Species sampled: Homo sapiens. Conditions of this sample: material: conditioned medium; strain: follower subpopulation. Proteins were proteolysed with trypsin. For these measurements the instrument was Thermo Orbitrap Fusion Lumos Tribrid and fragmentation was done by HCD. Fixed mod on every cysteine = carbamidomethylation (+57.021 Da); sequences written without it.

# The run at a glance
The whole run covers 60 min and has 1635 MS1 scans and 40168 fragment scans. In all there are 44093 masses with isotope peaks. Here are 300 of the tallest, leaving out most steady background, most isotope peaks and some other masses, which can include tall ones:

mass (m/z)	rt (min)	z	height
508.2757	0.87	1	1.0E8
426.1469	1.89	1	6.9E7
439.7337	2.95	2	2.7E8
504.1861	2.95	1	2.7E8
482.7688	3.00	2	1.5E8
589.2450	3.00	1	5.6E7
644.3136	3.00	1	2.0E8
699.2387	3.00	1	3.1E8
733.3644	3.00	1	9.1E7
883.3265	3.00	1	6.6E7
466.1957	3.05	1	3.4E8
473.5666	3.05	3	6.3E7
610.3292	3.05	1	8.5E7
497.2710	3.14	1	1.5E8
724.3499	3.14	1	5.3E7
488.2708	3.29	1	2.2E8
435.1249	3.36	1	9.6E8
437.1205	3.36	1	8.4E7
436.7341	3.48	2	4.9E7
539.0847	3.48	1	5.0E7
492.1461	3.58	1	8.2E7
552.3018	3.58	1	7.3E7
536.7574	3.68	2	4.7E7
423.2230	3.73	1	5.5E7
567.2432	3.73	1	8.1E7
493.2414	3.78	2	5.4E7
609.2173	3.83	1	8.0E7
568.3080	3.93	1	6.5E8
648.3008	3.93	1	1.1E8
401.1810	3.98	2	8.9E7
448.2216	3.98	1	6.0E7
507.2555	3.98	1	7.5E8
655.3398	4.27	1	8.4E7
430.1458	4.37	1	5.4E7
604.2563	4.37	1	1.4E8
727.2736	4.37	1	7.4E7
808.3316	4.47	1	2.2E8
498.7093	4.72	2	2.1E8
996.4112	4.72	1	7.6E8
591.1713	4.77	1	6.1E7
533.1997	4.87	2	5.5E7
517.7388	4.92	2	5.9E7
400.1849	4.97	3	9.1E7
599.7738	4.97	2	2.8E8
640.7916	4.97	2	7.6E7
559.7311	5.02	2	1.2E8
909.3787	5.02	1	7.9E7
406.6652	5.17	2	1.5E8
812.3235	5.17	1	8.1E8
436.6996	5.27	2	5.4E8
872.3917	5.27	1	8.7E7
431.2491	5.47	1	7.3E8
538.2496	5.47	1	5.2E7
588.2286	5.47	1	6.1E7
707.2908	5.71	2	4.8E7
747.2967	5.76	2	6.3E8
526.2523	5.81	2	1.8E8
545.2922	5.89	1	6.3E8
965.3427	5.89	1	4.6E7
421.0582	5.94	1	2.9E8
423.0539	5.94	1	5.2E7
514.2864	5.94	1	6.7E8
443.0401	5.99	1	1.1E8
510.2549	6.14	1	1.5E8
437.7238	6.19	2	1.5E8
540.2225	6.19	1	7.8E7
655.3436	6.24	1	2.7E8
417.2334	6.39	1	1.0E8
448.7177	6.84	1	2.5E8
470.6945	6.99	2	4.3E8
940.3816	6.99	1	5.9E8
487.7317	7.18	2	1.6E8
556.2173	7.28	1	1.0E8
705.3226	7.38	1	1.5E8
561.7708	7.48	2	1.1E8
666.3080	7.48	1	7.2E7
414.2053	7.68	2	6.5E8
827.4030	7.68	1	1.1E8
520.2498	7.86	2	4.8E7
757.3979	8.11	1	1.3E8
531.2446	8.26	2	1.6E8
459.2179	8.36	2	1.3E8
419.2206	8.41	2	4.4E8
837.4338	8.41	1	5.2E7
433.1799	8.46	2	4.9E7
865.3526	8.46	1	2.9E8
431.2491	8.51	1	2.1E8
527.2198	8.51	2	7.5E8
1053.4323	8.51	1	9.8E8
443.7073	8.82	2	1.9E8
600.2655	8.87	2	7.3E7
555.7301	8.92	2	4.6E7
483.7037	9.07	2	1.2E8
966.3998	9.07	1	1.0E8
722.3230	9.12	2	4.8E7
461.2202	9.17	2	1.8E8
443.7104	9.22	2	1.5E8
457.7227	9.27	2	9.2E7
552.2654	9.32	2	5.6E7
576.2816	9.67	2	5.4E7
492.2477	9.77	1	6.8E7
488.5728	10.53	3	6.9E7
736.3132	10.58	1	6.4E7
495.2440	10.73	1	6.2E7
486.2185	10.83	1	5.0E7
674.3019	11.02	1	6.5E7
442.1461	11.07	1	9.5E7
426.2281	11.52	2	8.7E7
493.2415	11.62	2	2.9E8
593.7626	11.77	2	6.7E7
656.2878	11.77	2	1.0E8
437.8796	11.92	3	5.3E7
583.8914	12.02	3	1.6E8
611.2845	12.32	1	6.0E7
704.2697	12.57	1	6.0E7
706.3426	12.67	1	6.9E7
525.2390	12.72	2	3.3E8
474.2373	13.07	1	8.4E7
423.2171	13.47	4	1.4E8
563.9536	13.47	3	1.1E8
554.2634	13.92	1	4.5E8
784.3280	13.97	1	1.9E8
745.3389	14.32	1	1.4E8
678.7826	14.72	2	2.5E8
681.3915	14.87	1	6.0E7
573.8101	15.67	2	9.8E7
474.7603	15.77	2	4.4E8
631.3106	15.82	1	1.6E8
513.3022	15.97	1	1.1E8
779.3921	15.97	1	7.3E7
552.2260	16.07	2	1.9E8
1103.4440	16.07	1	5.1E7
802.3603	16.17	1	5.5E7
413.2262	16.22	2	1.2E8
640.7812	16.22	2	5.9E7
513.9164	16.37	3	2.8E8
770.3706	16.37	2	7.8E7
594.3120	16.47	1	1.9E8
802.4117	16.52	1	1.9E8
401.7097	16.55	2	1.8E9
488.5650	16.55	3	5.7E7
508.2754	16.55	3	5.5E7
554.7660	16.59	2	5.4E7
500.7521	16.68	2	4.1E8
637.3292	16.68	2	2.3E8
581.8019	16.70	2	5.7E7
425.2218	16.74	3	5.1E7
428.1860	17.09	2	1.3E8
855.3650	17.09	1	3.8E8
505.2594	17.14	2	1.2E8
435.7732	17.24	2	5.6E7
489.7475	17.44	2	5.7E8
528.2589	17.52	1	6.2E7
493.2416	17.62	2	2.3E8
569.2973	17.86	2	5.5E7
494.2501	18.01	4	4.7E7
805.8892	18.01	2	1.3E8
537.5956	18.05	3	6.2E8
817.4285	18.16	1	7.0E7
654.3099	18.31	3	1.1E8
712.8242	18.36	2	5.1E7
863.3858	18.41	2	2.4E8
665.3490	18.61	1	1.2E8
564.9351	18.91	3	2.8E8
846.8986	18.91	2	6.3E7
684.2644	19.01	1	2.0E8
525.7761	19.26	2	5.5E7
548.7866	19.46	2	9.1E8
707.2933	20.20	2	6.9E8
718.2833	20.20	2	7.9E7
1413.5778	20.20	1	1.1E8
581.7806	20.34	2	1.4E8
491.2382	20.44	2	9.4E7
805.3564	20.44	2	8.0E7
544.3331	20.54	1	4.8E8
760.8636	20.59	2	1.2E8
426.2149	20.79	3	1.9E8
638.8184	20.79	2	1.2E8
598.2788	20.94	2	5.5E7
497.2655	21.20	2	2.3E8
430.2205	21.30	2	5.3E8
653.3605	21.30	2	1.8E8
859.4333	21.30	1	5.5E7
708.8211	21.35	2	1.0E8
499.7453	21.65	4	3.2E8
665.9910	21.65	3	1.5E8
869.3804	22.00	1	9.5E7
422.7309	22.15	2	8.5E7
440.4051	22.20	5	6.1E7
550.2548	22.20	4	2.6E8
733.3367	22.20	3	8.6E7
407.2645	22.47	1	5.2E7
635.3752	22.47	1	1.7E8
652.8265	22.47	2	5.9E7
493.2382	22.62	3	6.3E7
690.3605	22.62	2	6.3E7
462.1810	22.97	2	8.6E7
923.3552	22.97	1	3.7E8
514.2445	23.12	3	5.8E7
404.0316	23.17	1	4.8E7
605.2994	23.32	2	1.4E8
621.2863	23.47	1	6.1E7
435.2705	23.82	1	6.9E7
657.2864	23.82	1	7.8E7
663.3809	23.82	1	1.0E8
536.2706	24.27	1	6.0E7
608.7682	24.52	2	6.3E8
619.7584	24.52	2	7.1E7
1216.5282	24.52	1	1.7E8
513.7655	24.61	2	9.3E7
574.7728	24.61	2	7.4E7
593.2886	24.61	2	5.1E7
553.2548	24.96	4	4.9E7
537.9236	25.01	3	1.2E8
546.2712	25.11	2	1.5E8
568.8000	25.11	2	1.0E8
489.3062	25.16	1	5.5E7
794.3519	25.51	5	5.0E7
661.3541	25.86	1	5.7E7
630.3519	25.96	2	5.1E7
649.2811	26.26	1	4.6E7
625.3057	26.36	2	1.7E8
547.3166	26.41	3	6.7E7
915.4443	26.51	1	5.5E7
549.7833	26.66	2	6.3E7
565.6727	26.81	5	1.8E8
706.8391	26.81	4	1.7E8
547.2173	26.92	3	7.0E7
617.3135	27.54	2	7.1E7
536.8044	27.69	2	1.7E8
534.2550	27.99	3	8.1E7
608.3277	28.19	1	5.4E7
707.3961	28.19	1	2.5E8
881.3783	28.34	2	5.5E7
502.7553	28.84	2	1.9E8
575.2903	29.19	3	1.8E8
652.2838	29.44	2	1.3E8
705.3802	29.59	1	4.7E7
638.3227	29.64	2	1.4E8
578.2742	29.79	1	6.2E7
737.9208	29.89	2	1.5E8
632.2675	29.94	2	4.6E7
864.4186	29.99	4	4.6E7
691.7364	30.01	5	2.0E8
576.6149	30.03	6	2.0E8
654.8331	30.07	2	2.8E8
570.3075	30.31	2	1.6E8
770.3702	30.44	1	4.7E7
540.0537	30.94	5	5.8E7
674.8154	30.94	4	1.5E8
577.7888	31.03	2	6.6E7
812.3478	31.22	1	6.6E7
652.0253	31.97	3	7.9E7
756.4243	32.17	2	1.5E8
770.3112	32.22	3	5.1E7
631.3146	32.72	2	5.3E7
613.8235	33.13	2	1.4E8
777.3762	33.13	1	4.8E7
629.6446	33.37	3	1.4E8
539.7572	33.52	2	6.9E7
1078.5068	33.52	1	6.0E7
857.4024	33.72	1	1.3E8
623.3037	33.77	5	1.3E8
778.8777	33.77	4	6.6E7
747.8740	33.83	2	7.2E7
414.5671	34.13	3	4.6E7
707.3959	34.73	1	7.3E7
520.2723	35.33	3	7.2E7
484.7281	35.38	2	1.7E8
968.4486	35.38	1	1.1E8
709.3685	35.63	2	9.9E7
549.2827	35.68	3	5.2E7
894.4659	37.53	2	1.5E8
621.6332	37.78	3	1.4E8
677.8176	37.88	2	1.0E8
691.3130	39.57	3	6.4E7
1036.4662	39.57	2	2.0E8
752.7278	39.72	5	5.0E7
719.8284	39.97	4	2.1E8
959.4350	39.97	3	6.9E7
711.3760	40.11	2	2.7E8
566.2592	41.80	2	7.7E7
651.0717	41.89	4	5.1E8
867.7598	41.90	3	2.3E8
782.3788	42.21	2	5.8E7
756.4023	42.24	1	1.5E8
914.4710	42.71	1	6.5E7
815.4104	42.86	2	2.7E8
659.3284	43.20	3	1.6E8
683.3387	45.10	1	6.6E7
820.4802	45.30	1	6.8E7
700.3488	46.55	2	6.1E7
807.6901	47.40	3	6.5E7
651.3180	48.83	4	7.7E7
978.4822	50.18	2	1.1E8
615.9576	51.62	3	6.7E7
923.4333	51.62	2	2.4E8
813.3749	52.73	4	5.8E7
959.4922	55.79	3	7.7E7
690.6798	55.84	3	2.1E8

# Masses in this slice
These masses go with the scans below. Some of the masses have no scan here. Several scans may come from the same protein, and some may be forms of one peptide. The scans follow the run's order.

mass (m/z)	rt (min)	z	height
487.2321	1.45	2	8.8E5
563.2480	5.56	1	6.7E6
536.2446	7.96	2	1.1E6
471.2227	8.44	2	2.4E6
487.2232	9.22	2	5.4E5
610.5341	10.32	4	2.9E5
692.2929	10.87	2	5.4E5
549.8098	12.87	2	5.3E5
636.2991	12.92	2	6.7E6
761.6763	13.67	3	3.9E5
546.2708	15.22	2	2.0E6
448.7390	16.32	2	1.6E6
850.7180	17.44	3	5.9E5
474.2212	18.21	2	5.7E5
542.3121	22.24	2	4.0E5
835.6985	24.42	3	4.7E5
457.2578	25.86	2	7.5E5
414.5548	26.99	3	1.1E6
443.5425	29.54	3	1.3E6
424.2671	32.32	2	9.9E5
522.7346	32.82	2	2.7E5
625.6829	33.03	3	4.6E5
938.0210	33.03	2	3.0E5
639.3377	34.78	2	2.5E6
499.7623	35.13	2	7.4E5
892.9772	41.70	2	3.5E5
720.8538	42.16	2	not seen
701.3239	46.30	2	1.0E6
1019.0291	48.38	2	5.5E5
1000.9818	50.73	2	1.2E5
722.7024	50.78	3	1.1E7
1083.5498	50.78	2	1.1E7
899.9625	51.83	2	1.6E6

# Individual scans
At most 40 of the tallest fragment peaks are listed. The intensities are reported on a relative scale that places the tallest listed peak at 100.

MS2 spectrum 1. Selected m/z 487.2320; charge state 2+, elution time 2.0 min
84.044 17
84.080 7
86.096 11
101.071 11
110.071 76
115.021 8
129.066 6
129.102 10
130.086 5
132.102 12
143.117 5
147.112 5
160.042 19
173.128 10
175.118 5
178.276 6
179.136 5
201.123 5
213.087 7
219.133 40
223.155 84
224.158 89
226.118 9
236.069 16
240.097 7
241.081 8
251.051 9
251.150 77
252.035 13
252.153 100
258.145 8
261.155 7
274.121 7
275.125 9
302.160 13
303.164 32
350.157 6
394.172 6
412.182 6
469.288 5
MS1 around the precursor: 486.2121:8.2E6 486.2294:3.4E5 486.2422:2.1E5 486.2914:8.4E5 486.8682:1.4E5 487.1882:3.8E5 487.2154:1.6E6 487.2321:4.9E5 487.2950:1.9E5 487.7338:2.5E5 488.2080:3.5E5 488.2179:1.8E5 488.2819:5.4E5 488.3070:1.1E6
Leading candidate: none found

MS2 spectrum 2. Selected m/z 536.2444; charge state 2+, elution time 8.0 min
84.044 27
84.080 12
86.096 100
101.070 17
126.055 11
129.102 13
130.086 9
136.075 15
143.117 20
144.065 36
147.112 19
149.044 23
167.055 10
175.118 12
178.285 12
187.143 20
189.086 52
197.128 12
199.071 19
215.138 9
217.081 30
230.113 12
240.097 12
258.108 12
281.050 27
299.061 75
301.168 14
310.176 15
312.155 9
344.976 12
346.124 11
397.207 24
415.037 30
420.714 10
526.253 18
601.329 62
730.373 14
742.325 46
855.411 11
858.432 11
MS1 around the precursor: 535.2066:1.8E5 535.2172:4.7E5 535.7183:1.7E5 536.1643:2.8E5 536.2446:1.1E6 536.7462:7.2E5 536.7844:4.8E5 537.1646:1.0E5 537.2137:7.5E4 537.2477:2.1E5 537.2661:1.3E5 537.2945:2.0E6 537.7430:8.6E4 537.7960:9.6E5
Leading candidate: DTLSEESYK
Posterior probability: 0.99
Protein: 14-3-3 protein epsilon (YWHAE, P62258) (or a close relative)
Fragment annotation: L/I immonium 86.096; a2 189.086; y6 742.325; b2 217.081; E-H2O immonium 84.044; y3 397.207; int TL-CO 187.143; b2-H2O 199.071; y1 147.112; y4 526.253; y2 310.176; Y immonium 136.075; y1-H2O 129.102; int TL-H2O 197.128; K-NH3 immonium 84.080; int SEE 346.124; y7 855.411; int TL 215.138; b3-H2O 312.155; y1-NH3 130.086

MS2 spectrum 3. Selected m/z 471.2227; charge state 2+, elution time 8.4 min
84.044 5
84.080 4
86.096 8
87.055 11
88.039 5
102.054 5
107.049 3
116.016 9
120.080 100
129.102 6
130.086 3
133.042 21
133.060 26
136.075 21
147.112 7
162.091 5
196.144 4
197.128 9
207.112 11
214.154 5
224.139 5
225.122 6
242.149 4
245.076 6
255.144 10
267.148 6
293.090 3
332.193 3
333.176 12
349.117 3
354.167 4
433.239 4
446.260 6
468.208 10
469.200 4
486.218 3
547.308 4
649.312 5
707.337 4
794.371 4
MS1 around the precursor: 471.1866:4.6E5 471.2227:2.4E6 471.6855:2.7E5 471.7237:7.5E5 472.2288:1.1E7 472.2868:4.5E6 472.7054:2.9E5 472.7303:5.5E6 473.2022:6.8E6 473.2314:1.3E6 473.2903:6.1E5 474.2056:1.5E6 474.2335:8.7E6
Leading candidate: FSCTLGEK
Posterior probability: 0.98
Protein: Fatty acid-binding protein 5 (FABP5, Q01469)
Fragment annotation: F immonium 120.080; C(cam) immonium 133.042; y3 333.176; a2 207.112; L/I immonium 86.096; y1 147.112; y4 446.260; y1-H2O 129.102; E-H2O immonium 84.044; E immonium 102.054; y7 794.371; y5 547.308; y6 707.337; K-NH3 immonium 84.080; int SCT 349.117; y1-NH3 130.086

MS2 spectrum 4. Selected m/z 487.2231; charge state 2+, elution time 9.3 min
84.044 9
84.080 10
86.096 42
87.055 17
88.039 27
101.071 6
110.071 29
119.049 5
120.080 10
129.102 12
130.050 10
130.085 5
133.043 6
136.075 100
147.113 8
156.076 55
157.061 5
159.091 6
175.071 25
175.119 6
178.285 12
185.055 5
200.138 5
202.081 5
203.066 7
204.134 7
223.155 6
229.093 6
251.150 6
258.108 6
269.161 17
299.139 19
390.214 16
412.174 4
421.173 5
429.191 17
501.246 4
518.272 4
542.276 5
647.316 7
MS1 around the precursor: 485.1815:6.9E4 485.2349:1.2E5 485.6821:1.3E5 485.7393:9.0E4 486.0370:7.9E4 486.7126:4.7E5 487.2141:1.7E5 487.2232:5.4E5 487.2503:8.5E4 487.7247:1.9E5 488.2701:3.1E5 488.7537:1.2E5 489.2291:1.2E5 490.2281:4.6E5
Leading candidate: YYEQWGK
Posterior probability: 0.90
Protein: Heterogeneous nuclear ribonucleoproteins A2/B1 (HNRNPA2B1, P22626)
Fragment annotation: Y immonium 136.075; a2 299.139; y3 390.214; y1-H2O 129.102; K-NH3 immonium 84.080; E-H2O immonium 84.044; y1 147.113; y2 204.134; y5 647.316; Q immonium 101.071; W immonium 159.091; int YEQ 421.173; y1-NH3 130.085; y4 518.272; y4-NH3 501.246

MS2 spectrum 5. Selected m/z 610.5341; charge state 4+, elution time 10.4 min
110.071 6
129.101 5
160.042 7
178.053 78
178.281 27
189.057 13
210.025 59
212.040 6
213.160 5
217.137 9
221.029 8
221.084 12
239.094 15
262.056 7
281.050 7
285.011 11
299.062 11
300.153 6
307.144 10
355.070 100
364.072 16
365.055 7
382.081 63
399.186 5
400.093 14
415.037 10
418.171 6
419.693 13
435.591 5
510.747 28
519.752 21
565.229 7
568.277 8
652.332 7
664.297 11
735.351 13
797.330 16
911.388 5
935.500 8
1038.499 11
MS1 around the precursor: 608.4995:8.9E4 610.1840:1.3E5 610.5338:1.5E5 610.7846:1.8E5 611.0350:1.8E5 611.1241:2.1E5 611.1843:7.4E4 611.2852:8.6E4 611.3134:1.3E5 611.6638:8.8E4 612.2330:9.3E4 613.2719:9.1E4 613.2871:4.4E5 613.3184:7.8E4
Leading candidate: REQSHAEISPPAESGQAVEECK
Posterior probability: 0.90
Protein: A-kinase anchor protein 12 (AKAP12, Q02952)
Fragment annotation: b9-H2O++ 510.747; b9++ 519.752; b7++ 419.693; y5 664.297; b9 1038.499; y2 307.144; b10++ 568.277; y4 565.229; H immonium 110.071; y3-H2O 418.171; y1-H2O 129.101

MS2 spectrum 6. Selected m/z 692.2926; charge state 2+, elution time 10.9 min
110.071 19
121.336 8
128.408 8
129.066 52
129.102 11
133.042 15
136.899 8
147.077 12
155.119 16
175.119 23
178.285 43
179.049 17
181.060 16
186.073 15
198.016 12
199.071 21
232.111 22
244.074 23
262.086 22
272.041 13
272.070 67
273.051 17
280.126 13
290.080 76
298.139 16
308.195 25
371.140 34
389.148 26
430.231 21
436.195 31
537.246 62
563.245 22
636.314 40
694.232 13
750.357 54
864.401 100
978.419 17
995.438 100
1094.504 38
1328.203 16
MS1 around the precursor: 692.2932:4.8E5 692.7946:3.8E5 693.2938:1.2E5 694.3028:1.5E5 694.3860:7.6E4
Leading candidate: ECVMNNVTCTR
Posterior probability: 0.99
Protein: Fatty acid-binding protein 5 (FABP5, Q01469)
Fragment annotation: y7 864.401; y8 995.438; b2 290.080; b2-H2O 272.070; y4 537.246; y6 750.357; y5 636.314; y9 1094.504; b3-H2O 371.140; y3 436.195; b3 389.148; y1 175.119; a2 262.086; y8-NH3 978.419; C(cam) immonium 133.042

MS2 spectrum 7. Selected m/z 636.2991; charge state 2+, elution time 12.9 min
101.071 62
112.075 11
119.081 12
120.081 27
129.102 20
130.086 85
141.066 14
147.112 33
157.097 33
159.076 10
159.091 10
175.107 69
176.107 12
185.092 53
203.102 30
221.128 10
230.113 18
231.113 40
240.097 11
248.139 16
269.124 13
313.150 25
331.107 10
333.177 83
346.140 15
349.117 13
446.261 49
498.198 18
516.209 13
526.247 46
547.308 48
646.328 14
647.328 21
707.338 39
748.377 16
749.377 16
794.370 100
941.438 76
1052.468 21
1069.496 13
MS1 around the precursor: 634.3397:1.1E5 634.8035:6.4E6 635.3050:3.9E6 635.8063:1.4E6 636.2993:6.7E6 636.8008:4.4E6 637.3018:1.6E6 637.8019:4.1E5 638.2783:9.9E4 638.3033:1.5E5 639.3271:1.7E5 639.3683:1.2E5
Relative to scan 3, the neutral mass is about 330.15 Da heavier. Shared peaks include that scan's y1, y3, y4, y5, y6 and y7.
Leading candidate: TTQFSCTLGEK
Posterior probability: 0.99
Protein: Fatty acid-binding protein 5 (FABP5, Q01469)
Fragment annotation: y7 794.370; y1-NH3 130.086; y3 333.177; y8 941.438; a2 175.107; Q immonium 101.071; b2-H2O 185.092; y4 446.261; y5 547.308; y9-H2O++ 526.247; y6 707.338; y1 147.112; b2 203.102; F immonium 120.081; b3-H2O 313.150; y9-NH3 1052.468; y1-H2O 129.102; int TQ 230.113; y9 1069.496; int SCT 349.117; int SCT-H2O 331.107

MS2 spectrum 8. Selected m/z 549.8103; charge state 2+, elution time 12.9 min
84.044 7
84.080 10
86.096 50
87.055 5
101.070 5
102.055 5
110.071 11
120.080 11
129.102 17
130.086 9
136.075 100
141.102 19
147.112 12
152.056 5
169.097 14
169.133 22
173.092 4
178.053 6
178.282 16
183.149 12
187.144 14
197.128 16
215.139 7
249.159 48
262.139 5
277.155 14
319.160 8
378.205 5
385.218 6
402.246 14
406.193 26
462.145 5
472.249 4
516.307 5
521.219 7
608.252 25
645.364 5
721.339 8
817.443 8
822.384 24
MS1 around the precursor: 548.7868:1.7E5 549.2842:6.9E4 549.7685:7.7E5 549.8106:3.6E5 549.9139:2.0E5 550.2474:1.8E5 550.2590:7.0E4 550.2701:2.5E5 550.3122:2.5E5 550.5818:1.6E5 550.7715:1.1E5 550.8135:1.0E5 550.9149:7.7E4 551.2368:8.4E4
Leading candidate: APLTAEIQQK
Posterior probability: 0.85
Protein: Dipeptidyl peptidase 1 (CTSC, P53634)
Fragment annotation: L/I immonium 86.096; a2 141.102; y1-H2O 129.102; b2 169.097; y1 147.112; K-NH3 immonium 84.080; y1-NH3 130.086; y7 817.443; E-H2O immonium 84.044; y3-H2O 385.218; y4 516.307; E immonium 102.055; Q immonium 101.070; y5 645.364

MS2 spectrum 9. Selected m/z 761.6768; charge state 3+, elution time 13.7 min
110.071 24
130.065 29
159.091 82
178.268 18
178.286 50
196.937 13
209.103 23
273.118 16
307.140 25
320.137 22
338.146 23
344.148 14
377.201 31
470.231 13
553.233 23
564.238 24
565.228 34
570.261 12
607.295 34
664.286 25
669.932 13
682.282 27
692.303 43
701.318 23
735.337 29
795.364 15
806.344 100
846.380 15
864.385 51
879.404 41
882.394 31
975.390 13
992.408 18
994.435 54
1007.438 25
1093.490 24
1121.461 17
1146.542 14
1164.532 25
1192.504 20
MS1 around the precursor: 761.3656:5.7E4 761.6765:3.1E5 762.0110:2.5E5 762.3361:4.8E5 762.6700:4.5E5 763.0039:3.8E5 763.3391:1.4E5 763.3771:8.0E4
Against scan 5, this peptide measures about 156.10 Da lighter. Recurring here: that scan's y2, y4 and y5. Shifted by that mass: scan 5's b9 to 882.394 (b8 here).
Leading candidate: EQSHAEISPPAESGQAVEECK
Posterior probability: 0.90
Protein: A-kinase anchor protein 12 (AKAP12, Q02952)
Fragment annotation: b8-H2O 864.385; y13-H2O++ 692.303; y4 565.228; b8 882.394; y6 735.337; b6 682.282; y5 664.286; y2 307.140; y9 1007.438; H immonium 110.071; y13++ 701.318; int HAE 338.146; b5 553.233; int HAE-H2O 320.137; int SGQ 273.118; y7-NH3 846.380; b7 795.364

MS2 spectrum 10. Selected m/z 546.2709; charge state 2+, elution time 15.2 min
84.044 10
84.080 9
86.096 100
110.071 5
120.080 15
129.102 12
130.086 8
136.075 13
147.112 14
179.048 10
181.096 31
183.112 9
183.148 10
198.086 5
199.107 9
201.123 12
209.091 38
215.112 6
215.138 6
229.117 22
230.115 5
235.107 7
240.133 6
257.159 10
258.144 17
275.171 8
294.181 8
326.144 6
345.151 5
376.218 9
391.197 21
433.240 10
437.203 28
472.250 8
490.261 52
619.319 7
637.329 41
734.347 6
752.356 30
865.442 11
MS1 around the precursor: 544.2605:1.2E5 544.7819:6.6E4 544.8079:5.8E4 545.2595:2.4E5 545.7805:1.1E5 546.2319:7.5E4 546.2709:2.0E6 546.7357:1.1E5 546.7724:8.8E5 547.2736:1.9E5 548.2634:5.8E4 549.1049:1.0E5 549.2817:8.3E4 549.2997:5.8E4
Leading candidate: EPLDFGGTQK
Posterior probability: 0.99
Protein: Beta-hexosaminidase subunit beta (HEXB, P07686)
Fragment annotation: L/I immonium 86.096; y5 490.261; y6 637.329; b2-H2O 209.091; y7 752.356; b4-H2O 437.203; int LD 229.117; y2-NH3 258.144; F immonium 120.080; y1 147.112; y1-H2O 129.102; int LD-CO 201.123; y8 865.442; y4 433.240; y2-H2O 257.159; E-H2O immonium 84.044; y3 376.218; K-NH3 immonium 84.080; a2 199.107; y2 275.171; y5-H2O 472.250; y1-NH3 130.086; y6-H2O 619.319; y7-H2O 734.347; int TQ 230.115

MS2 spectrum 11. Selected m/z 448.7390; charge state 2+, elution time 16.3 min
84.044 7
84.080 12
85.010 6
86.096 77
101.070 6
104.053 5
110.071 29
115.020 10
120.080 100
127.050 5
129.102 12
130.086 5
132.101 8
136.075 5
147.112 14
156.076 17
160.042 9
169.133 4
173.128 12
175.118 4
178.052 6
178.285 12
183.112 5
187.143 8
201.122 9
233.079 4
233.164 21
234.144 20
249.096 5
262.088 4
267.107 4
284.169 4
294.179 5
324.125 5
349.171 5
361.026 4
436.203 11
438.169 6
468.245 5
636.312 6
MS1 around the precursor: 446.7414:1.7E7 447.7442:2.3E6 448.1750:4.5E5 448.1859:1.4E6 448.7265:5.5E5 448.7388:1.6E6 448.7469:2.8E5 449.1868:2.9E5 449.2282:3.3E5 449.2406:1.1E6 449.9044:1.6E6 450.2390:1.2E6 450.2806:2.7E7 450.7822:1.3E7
Leading candidate: VTLFSDSK
Posterior probability: 0.55
Alternatives: FLSISDSK (confidence 0.25)
Fragment annotation, assuming the first: F immonium 120.080; L/I immonium 86.096; y2 234.144; y1 147.112; K-NH3 immonium 84.080; a2 173.128; y1-H2O 129.102; y4 436.203; b2 201.122; y1-NH3 130.086; b2-H2O 183.112; y3 349.171

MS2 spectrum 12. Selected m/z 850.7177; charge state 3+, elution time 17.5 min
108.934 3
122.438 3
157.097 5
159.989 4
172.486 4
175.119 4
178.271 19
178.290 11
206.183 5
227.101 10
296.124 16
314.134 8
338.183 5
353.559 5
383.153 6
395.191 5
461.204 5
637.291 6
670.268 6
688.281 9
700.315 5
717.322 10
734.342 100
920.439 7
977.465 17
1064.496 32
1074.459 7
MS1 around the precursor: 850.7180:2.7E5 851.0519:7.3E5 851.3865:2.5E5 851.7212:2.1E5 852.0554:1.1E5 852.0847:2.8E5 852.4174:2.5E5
Leading candidate: SPSEESAPTTSPESVSGSVPSSGSSGR
Posterior probability: 0.90
Protein: UV excision repair protein RAD23 homolog A (RAD23A, P54725)
Fragment annotation: y8 734.342; y12 1064.496; y11 977.465; int PSE-H2O 296.124; y8-NH3 717.322; int PE 227.101; b7 688.281; int PSE 314.134; y10 920.439; b11 1074.459; b4-H2O 383.153; y7 637.291; b7-H2O 670.268; a2 157.097; y1 175.119

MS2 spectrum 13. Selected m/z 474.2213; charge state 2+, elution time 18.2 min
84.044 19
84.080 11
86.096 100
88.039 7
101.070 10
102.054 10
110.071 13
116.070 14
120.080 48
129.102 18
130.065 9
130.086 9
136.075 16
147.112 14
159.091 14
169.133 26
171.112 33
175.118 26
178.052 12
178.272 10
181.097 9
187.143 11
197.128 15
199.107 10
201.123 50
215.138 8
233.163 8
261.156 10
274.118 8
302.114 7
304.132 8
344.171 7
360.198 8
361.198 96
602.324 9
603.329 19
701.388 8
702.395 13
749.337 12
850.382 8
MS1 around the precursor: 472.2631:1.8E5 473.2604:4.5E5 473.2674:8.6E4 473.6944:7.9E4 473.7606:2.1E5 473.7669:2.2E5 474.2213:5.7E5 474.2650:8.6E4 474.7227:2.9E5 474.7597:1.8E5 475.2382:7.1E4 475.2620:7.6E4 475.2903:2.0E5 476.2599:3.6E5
Leading candidate: PTSWDWR
Posterior probability: 0.95
Protein: Dipeptidyl peptidase 1 (CTSC, P53634)
Fragment annotation: y2 361.198; a2 171.112; y1 175.118; W immonium 159.091; y5 749.337; b2 199.107; b2-H2O 181.097; y6 850.382; y2-NH3 344.171; D immonium 88.039

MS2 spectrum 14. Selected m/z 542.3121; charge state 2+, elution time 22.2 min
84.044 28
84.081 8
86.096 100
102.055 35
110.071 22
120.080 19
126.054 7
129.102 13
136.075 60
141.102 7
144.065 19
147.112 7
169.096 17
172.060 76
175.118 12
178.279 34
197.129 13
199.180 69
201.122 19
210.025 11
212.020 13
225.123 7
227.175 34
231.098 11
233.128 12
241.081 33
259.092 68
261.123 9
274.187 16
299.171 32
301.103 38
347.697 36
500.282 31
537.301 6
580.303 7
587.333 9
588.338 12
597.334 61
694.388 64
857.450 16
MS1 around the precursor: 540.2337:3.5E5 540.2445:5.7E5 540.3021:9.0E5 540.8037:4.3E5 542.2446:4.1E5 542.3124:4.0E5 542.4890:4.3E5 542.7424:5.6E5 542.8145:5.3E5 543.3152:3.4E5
Leading candidate: IIYPPPEVR
Posterior probability: 0.99
Protein: Splicing factor 3A subunit 1 (SF3A1, Q15459)
Fragment annotation: L/I immonium 86.096; a2 199.180; y6 694.388; y5 597.334; Y immonium 136.075; y6++ 347.697; E immonium 102.055; b2 227.175; y5++ 299.171; y4 500.282; E-H2O immonium 84.044; y7 857.450; y2 274.187; int YP-CO 233.128; y1 175.118; int YP 261.123; y5-NH3 580.303

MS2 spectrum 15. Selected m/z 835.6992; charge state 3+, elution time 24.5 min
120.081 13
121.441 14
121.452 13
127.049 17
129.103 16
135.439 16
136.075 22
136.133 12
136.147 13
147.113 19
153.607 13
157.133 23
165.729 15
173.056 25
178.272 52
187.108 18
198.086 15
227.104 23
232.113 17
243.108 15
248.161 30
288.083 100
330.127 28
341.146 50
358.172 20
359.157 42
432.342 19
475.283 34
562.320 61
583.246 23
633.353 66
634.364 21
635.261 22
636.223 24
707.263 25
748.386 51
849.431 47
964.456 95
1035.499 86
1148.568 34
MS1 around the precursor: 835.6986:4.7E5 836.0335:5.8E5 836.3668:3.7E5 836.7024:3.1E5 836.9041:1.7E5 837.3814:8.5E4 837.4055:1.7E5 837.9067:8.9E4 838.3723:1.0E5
Leading candidate: GDDVDDPENQNSALADTDASGGLTK
Posterior probability: 0.99
Protein: A-kinase anchor protein 12 (AKAP12, Q02952)
Fragment annotation: b3 288.083; y10 964.456; y11 1035.499; y7 633.353; y6 562.320; y8 748.386; int PEN 341.146; y9 849.431; y5 475.283; y12 1148.568; y2 248.161; int DDV 330.127; b2 173.056; int PE 227.104; int PENQN 583.246; y1 147.113; y1-H2O 129.103; int NQ 243.108

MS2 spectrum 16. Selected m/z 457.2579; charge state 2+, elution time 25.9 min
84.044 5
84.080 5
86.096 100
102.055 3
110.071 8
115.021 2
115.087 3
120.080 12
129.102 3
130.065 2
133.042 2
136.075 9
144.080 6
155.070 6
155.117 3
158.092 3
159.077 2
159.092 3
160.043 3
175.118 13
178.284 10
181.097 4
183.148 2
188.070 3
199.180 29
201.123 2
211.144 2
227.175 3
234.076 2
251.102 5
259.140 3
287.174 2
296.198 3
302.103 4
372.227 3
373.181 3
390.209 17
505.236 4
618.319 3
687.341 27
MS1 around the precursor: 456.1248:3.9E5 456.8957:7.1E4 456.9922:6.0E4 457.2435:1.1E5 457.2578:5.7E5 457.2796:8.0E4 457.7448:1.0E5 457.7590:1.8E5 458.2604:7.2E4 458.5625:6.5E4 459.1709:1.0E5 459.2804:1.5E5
Leading candidate: no confident match

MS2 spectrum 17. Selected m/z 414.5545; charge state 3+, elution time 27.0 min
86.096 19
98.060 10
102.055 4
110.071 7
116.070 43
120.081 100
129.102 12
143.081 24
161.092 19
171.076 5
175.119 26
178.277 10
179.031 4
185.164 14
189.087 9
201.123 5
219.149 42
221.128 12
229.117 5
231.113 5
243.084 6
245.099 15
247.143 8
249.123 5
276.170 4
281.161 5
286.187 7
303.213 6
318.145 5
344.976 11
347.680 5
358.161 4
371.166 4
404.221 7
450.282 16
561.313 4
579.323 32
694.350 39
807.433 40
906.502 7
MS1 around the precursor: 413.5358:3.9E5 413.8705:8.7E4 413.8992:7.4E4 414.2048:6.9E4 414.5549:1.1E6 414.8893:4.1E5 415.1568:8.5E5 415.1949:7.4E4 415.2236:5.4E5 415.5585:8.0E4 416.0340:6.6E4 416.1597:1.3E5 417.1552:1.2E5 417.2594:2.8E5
Leading candidate: STFVLDEFKR
Posterior probability: 0.99
Protein: Elongation factor 1-gamma (EEF1G, P26641)
Fragment annotation: F immonium 120.081; int FV-CO 219.149; y6 807.433; y5 694.350; y4 579.323; y1 175.119; L/I immonium 86.096; a2 161.092; y3 450.282; int TF-CO 221.128; b2 189.087; int FV 247.143; y7 906.502; y6++ 404.221; y2-NH3 286.187; y2 303.213; int TF-H2O 231.113; int TF 249.123; y5++ 347.680; y4-H2O++ 281.161; b3-H2O 318.145; int LD-CO 201.123; int LD 229.117; b2-H2O 171.076; E immonium 102.055; int LDE 358.161; y4-H2O 561.313; int FK 276.170

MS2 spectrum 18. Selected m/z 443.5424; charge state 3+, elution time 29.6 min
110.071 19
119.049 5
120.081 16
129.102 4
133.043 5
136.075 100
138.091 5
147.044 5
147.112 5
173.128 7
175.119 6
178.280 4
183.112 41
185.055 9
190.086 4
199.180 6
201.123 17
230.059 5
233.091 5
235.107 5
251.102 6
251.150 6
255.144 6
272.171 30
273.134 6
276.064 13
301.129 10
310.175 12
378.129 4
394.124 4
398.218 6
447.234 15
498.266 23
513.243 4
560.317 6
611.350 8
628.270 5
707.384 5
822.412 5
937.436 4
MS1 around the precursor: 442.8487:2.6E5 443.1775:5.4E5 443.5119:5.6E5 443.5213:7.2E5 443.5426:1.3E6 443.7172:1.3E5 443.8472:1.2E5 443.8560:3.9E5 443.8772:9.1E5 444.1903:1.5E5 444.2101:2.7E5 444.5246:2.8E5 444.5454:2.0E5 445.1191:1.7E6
Leading candidate: EVYDDFLHYK
Posterior probability: 0.99
Protein: Dipeptidyl peptidase 1 (CTSC, P53634)
Fragment annotation: Y immonium 136.075; H immonium 110.071; a2 201.123; F immonium 120.081; y3 447.234; y2 310.175; int HY 301.129; y4 560.317; int LH 251.150; int FLH 398.218; int HY-CO 273.134; y5 707.384; y6 822.412; y1 147.112; int YDD 394.124; y1-H2O 129.102; y7 937.436; int DFLH 513.243; int DDF 378.129

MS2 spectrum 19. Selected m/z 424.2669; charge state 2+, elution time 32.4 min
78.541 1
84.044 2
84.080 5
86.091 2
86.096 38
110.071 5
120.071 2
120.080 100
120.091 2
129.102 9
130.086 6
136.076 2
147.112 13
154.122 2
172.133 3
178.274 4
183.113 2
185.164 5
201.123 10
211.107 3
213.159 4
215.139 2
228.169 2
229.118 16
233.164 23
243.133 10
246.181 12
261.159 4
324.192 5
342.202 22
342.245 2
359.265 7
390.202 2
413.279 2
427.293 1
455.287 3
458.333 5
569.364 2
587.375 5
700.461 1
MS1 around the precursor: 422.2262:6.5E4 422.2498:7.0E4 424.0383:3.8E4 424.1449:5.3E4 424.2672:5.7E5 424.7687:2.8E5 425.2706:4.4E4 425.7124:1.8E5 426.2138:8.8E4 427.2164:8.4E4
Leading candidate: FLEVLVK
Posterior probability: 0.99
Protein: Collagen alpha-1(XII) chain (COL12A1, Q99715)
Fragment annotation: F immonium 120.080; L/I immonium 86.096; a2 233.164; int LEV 342.202; int EV 229.118; y1 147.112; y2 246.181; int LE 243.133; int EV-CO 201.123; y1-H2O 129.102; y3 359.265; y1-NH3 130.086; int LEV-H2O 324.192; int VL-CO 185.164; y5 587.375; K-NH3 immonium 84.080; y4 458.333; int VL 213.159; b2 261.159; int EV-H2O 211.107; int LEVL 455.287; int LE-CO 215.139; b3 390.202; y2-H2O 228.169; y5-H2O 569.364; E-H2O immonium 84.044; y6 700.461

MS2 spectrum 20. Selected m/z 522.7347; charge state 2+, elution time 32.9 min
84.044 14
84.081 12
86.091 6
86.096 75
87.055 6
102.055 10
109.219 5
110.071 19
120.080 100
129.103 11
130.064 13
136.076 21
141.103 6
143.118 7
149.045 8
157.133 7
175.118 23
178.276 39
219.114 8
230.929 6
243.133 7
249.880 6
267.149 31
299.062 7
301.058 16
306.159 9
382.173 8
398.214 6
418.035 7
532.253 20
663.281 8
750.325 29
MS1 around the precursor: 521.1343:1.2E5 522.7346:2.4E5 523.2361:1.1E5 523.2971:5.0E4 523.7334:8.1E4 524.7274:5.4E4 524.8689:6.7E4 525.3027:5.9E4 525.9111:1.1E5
Leading candidate: FFSMPEMR
Posterior probability: 0.98
Protein: Integrin alpha-3 (ITGA3, P26006)
Fragment annotation: F immonium 120.080; a2 267.149; y6 750.325; y1 175.118; y4 532.253; E-H2O immonium 84.044; E immonium 102.055; y2 306.159; b3 382.173

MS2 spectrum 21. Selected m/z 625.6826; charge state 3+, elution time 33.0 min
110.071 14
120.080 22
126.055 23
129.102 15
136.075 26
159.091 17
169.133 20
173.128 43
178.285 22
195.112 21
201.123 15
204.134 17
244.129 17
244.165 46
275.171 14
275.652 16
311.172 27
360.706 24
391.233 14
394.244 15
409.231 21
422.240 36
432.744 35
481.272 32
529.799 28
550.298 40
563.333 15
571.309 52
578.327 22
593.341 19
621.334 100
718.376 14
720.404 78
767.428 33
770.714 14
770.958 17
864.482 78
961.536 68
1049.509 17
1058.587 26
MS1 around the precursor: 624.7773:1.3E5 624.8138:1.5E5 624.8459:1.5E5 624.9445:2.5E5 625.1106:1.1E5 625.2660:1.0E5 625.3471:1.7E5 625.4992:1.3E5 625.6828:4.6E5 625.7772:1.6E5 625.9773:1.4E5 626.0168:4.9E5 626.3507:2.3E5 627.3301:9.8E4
Leading candidate: PAGPVQAVPPPPPVPTEPK
Posterior probability: 0.99
Protein: Splicing factor 3A subunit 1 (SF3A1, Q15459)
Fragment annotation: b7 621.334; y8 864.482; b8 720.404; y9 961.536; y5 571.309; y2 244.165; b6 550.298; b5 422.240; y8++ 432.744; y7 767.428; y9++ 481.272; y10++ 529.799; y10 1058.587; y11++ 578.327; int PP 195.112; a7 593.341; y1-H2O 129.102; a5 394.244; int VPPP 391.233

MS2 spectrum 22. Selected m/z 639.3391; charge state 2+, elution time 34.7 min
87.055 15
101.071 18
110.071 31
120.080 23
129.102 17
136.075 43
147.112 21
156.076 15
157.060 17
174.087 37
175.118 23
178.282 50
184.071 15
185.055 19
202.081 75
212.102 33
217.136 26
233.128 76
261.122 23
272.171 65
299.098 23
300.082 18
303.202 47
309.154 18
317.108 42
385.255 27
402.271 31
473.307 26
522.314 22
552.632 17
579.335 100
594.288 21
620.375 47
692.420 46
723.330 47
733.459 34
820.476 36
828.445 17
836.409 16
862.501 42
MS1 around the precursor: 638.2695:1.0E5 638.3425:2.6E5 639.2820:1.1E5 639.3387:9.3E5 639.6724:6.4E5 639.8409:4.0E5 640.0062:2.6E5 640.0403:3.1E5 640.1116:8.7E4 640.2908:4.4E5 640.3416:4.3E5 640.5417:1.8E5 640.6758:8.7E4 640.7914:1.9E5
Leading candidate: NSDVEIFAVGVK
Posterior probability: 0.99
Protein: Collagen alpha-1(XII) chain (COL12A1, Q99715)
Fragment annotation: b2 202.081; y3 303.202; y6 620.375; y8 862.501; b3 317.108; a2 174.087; y7 733.459; y4 402.271; y5 473.307; b3-H2O 299.098; F immonium 120.080; y1 147.112; b2-NH3 185.055; b3-NH3 300.082; y1-H2O 129.102; b2-H2O 184.071; a1 87.055

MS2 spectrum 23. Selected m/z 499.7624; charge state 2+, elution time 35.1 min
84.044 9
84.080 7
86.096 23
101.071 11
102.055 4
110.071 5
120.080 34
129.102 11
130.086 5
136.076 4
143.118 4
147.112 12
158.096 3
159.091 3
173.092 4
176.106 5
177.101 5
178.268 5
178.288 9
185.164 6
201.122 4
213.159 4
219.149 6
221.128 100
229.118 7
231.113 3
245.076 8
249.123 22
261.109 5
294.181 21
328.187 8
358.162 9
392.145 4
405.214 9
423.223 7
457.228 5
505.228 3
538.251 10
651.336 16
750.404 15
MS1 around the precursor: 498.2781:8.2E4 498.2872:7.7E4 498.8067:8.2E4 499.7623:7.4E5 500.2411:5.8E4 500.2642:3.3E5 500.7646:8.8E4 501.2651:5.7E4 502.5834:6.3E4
Leading candidate: TFVLDEFK
Posterior probability: 0.99
Protein: Elongation factor 1-gamma (EEF1G, P26641)
Fragment annotation: a2 221.128; F immonium 120.080; L/I immonium 86.096; b2 249.123; y2 294.181; y5 651.336; y6 750.404; y1 147.112; y1-H2O 129.102; y4 538.251; E-H2O immonium 84.044; y3-H2O 405.214; int LDE 358.162; int DE 245.076; int VLD 328.187; K-NH3 immonium 84.080; int LD 229.118; y3 423.223; int VL-CO 185.164; int VLDE 457.228; y1-NH3 130.086; int DEF 392.145; int LD-CO 201.122; E immonium 102.055; int VL 213.159; b2-H2O 231.113; int LDEF 505.228

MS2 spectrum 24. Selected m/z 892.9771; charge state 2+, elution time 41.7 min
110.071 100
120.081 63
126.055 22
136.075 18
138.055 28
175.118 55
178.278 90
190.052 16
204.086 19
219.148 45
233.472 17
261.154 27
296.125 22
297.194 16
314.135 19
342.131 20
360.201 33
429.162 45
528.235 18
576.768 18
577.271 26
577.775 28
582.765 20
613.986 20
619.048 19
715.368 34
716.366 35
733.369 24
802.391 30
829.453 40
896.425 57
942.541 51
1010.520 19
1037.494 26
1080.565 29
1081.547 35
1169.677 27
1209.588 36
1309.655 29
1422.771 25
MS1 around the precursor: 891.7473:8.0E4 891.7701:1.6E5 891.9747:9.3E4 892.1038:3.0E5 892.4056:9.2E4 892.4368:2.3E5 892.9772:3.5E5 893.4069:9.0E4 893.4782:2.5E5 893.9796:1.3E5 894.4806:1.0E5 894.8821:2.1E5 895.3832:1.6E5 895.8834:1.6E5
Leading candidate: no peptide assigned

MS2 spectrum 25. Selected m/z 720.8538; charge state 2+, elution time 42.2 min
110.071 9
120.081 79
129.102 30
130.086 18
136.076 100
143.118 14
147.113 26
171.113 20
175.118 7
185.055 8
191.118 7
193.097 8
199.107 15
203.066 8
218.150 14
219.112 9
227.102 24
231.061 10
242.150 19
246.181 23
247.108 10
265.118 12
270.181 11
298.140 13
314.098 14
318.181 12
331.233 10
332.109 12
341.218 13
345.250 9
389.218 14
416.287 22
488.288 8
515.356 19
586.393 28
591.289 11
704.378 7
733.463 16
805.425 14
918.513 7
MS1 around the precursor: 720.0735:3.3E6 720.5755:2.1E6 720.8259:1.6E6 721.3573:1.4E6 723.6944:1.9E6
Leading candidate: EYETLTLGDMIR
Posterior probability: 0.90
Protein: Dipeptidyl peptidase 1 (CTSC, P53634)
Fragment annotation: Y immonium 136.076; y7 805.425; a2 265.118; y5 591.289; y8 918.513; y1 175.118; y6 704.378

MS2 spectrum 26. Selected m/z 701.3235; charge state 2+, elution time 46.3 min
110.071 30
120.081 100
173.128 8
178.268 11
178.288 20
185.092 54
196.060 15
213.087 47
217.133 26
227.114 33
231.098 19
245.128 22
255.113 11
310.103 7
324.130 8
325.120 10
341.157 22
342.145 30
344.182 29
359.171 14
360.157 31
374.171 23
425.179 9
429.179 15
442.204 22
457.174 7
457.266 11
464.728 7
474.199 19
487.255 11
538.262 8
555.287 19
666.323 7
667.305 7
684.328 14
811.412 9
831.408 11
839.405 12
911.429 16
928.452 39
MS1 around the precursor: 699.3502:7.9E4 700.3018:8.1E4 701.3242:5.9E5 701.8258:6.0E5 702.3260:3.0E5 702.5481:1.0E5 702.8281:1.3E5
Leading candidate: DPFNPFELTNHA
Posterior probability: 0.99
Protein: Dipeptidyl peptidase 1 (CTSC, P53634)
Fragment annotation: F immonium 120.081; a2 185.092; b2 213.087; y8 928.452; y2 227.114; b3 360.157; b3-H2O 342.145; H immonium 110.071; int ELT 344.182; int PF-CO 217.133; int PFE 374.171; y3 341.157; int PF 245.128; y4 442.204; y5 555.287; b4 474.199; y8-NH3 911.429; y6 684.328; int PFN 359.171; int PFEL 487.255; y4-NH3 425.179; y5-NH3 538.262; y3-NH3 324.130; y6-NH3 667.305; y8++ 464.728; b4-NH3 457.174; y6-H2O 666.323

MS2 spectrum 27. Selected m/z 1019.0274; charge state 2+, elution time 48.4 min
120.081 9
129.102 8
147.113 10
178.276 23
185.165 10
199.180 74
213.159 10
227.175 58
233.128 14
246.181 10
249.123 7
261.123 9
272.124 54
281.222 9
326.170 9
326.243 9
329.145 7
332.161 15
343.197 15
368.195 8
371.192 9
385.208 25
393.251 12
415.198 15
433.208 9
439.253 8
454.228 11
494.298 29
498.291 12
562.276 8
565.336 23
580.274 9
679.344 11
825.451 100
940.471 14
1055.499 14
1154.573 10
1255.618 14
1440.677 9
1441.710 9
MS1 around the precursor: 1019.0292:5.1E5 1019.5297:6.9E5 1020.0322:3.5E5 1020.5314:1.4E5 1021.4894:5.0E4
Leading candidate: ILVGDVGQTVDDPYATFVK
Posterior probability: 0.99
Protein: Cofilin-1 (CFL1, P23528)
Fragment annotation: y7 825.451; a2 199.180; b2 227.175; int VGD 272.124; y4 494.298; int LVGD 385.208; y5 565.336; int PYA 332.161; y9 1055.499; y8 940.471; int PY-CO 233.128; y11 1255.618; y3 393.251; b5 498.291; int PYATFV 679.344; y2 246.181; y1 147.113; y10 1154.573; int LV 213.159; int LV-CO 185.165; F immonium 120.081; int PYAT 433.208; int PYATF 580.274; b3 326.243; int PY 261.123; int VGDV 371.192; y1-H2O 129.102; int GDVG 329.145; int TF 249.123

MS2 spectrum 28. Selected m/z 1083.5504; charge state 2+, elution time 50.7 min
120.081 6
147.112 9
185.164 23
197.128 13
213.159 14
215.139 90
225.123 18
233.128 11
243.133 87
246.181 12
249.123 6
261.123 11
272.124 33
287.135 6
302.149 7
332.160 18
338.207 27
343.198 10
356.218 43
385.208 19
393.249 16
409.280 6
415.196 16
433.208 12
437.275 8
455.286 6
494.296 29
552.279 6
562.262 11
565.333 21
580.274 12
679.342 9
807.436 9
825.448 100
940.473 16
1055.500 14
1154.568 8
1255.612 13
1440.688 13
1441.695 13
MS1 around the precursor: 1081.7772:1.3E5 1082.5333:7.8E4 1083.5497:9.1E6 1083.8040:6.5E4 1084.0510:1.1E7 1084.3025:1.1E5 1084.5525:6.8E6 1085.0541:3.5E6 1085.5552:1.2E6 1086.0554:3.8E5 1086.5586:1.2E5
Against scan 27, this peptide measures about 129.05 Da heavier. Recurring here: scan 27's y3, y4, y5, y7, y8, y9, y10 and y11. Shifted by that mass: scan 27's b2 to 356.218 (b3 here), b3 to 455.286 (b4 here).
Leading candidate: EILVGDVGQTVDDPYATFVK
Posterior probability: 0.99
Protein: Cofilin-1 (CFL1, P23528)
Fragment annotation: y7 825.448; a2 215.139; b2 243.133; b3 356.218; int VGD 272.124; y4 494.296; b3-H2O 338.207; int LV-CO 185.164; y5 565.333; int LVGD 385.208; b2-H2O 225.123; int PYA 332.160; y3 393.249; y8 940.473; y9 1055.500; int LV 213.159; y13 iso1 1441.695; y11 1255.612; y13 1440.688; int PYAT 433.208; int PYATF 580.274; y2 246.181; int PY-CO 233.128; int PY 261.123; y1 147.112; y7-H2O 807.436; int PYATFV 679.342; b4-H2O 437.275; y10 1154.568; int TF 249.123; b4 455.286; int GQT 287.135; F immonium 120.081

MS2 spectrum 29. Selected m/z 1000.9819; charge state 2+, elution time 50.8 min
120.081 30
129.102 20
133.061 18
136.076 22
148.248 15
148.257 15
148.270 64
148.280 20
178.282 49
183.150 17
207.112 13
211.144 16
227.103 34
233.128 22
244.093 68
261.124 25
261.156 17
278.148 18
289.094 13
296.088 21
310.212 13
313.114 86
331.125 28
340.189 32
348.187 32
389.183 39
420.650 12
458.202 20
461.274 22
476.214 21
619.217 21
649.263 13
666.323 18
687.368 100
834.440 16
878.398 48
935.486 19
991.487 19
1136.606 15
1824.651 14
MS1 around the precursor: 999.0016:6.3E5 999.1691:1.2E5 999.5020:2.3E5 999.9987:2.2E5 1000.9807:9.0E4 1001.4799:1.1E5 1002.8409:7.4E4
Leading candidate: DQSFPYQSITFPELSNK
Posterior probability: 0.99
Protein: Beta-hexosaminidase subunit beta (HEXB, P07686)
Fragment annotation: y6 687.368; b3-H2O 313.114; b2 244.093; int PYQ 389.183; int PEL 340.189; y3 348.187; F immonium 120.081; b3 331.125; Y immonium 136.076; y4 461.274; int PYQS 476.214; y1-H2O 129.102; y8 935.486; y2 261.156; y7 834.440

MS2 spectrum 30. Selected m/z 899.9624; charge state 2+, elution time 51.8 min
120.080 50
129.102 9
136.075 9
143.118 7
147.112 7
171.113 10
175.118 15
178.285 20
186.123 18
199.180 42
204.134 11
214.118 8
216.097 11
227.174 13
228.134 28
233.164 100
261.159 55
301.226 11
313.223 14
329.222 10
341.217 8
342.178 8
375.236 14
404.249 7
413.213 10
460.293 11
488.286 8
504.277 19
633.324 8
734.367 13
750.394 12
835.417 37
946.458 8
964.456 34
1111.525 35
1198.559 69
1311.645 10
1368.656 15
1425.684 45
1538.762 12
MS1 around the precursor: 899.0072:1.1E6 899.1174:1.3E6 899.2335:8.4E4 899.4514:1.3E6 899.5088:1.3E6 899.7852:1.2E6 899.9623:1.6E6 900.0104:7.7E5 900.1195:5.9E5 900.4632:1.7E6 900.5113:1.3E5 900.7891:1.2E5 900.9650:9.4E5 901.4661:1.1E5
Leading candidate: LFIGGLSFETTEESLR
Posterior probability: 0.99
Protein: Heterogeneous nuclear ribonucleoproteins A2/B1 (HNRNPA2B1, P22626)
Fragment annotation: a2 233.164; y10 1198.559; b2 261.159; F immonium 120.080; y13 1425.684; y7 835.417; y9 1111.525; y8 964.456; int IGG 228.134; y4 504.277; y1 175.118; y12 1368.656; y3 375.236; y6 734.367; y14 1538.762; a5 460.293; int IG 171.113; y11 1311.645; b5 488.286; int IGGL 341.217; y8-H2O 946.458; y5 633.324; int IG-CO 143.118

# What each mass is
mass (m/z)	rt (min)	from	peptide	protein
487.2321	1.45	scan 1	unknown	-
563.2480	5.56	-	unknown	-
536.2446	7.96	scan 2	DTLSEESYK	YWHAE (or a close relative)
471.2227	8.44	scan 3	FSCTLGEK	FABP5
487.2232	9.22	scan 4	YYEQWGK	HNRNPA2B1
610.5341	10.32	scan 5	REQSHAEISPPAESGQAVEECK	AKAP12
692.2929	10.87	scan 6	ECVMNNVTCTR	FABP5
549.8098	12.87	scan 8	APLTAEIQQK	CTSC
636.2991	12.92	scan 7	TTQFSCTLGEK	FABP5
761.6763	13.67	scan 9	EQSHAEISPPAESGQAVEECK	AKAP12
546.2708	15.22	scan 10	EPLDFGGTQK	HEXB
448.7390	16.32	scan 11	VTLFSDSK (uncertain)	-
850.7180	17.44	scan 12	SPSEESAPTTSPESVSGSVPSSGSSGR	RAD23A
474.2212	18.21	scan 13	PTSWDWR	CTSC
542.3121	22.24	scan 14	IIYPPPEVR	SF3A1
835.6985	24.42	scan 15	GDDVDDPENQNSALADTDASGGLTK	AKAP12
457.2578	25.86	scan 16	unknown	-
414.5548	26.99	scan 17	STFVLDEFKR	EEF1G
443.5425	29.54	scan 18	EVYDDFLHYK	CTSC
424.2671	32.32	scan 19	FLEVLVK	COL12A1
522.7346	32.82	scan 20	FFSMPEMR	ITGA3
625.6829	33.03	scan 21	PAGPVQAVPPPPPVPTEPK	SF3A1
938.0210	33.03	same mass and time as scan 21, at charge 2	PAGPVQAVPPPPPVPTEPK	SF3A1
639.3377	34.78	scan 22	NSDVEIFAVGVK	COL12A1
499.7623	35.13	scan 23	TFVLDEFK	EEF1G
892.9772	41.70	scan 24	unknown	-
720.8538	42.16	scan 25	EYETLTLGDMIR	CTSC
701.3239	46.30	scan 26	DPFNPFELTNHA	CTSC
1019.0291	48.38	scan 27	ILVGDVGQTVDDPYATFVK	CFL1
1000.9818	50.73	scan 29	DQSFPYQSITFPELSNK	HEXB
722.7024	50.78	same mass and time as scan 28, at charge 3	EILVGDVGQTVDDPYATFVK	CFL1
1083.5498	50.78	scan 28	EILVGDVGQTVDDPYATFVK	CFL1
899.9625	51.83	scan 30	LFIGGLSFETTEESLR	HNRNPA2B1

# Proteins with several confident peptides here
- Scans 3, 6 and 7: 3 peptides of Fatty acid-binding protein 5 (FABP5, Q01469). These scans cover residues 62-72 and 119-129 of its 135 residues.
- Scans 4 and 30: 2 peptides of Heterogeneous nuclear ribonucleoproteins A2/B1 (HNRNPA2B1, P22626). These scans cover residues 23-38 and 40-46 of its 353 residues.
- Scans 5, 9 and 15: 3 peptides of A-kinase anchor protein 12 (AKAP12, Q02952). These scans cover residues 245-266 and 1701-1725 of its 1782 residues.
- Scans 8, 13, 18, 25 and 26: 5 peptides of Dipeptidyl peptidase 1 (CTSC, P53634). These scans cover residues 192-203, 218-227, 232-238, 375-384 and 395-406 of its 463 residues.
- Scans 10 and 29: 2 peptides of Beta-hexosaminidase subunit beta (HEXB, P07686). These scans cover residues 241-257 and 467-476 of its 556 residues.
- Scans 14 and 21: 2 peptides of Splicing factor 3A subunit 1 (SF3A1, Q15459). These scans cover residues 2-20 and 42-50 of its 793 residues.
- Scans 17 and 23: 2 peptides of Elongation factor 1-gamma (EEF1G, P26641). These scans cover residues 286-295 of its 437 residues.
- Scans 19 and 22: 2 peptides of Collagen alpha-1(XII) chain (COL12A1, Q99715). These scans cover residues 462-468 and 566-577 of its 3063 residues.
- Scans 27 and 28: 2 peptides of Cofilin-1 (CFL1, P23528). These scans cover residues 54-73 of its 166 residues.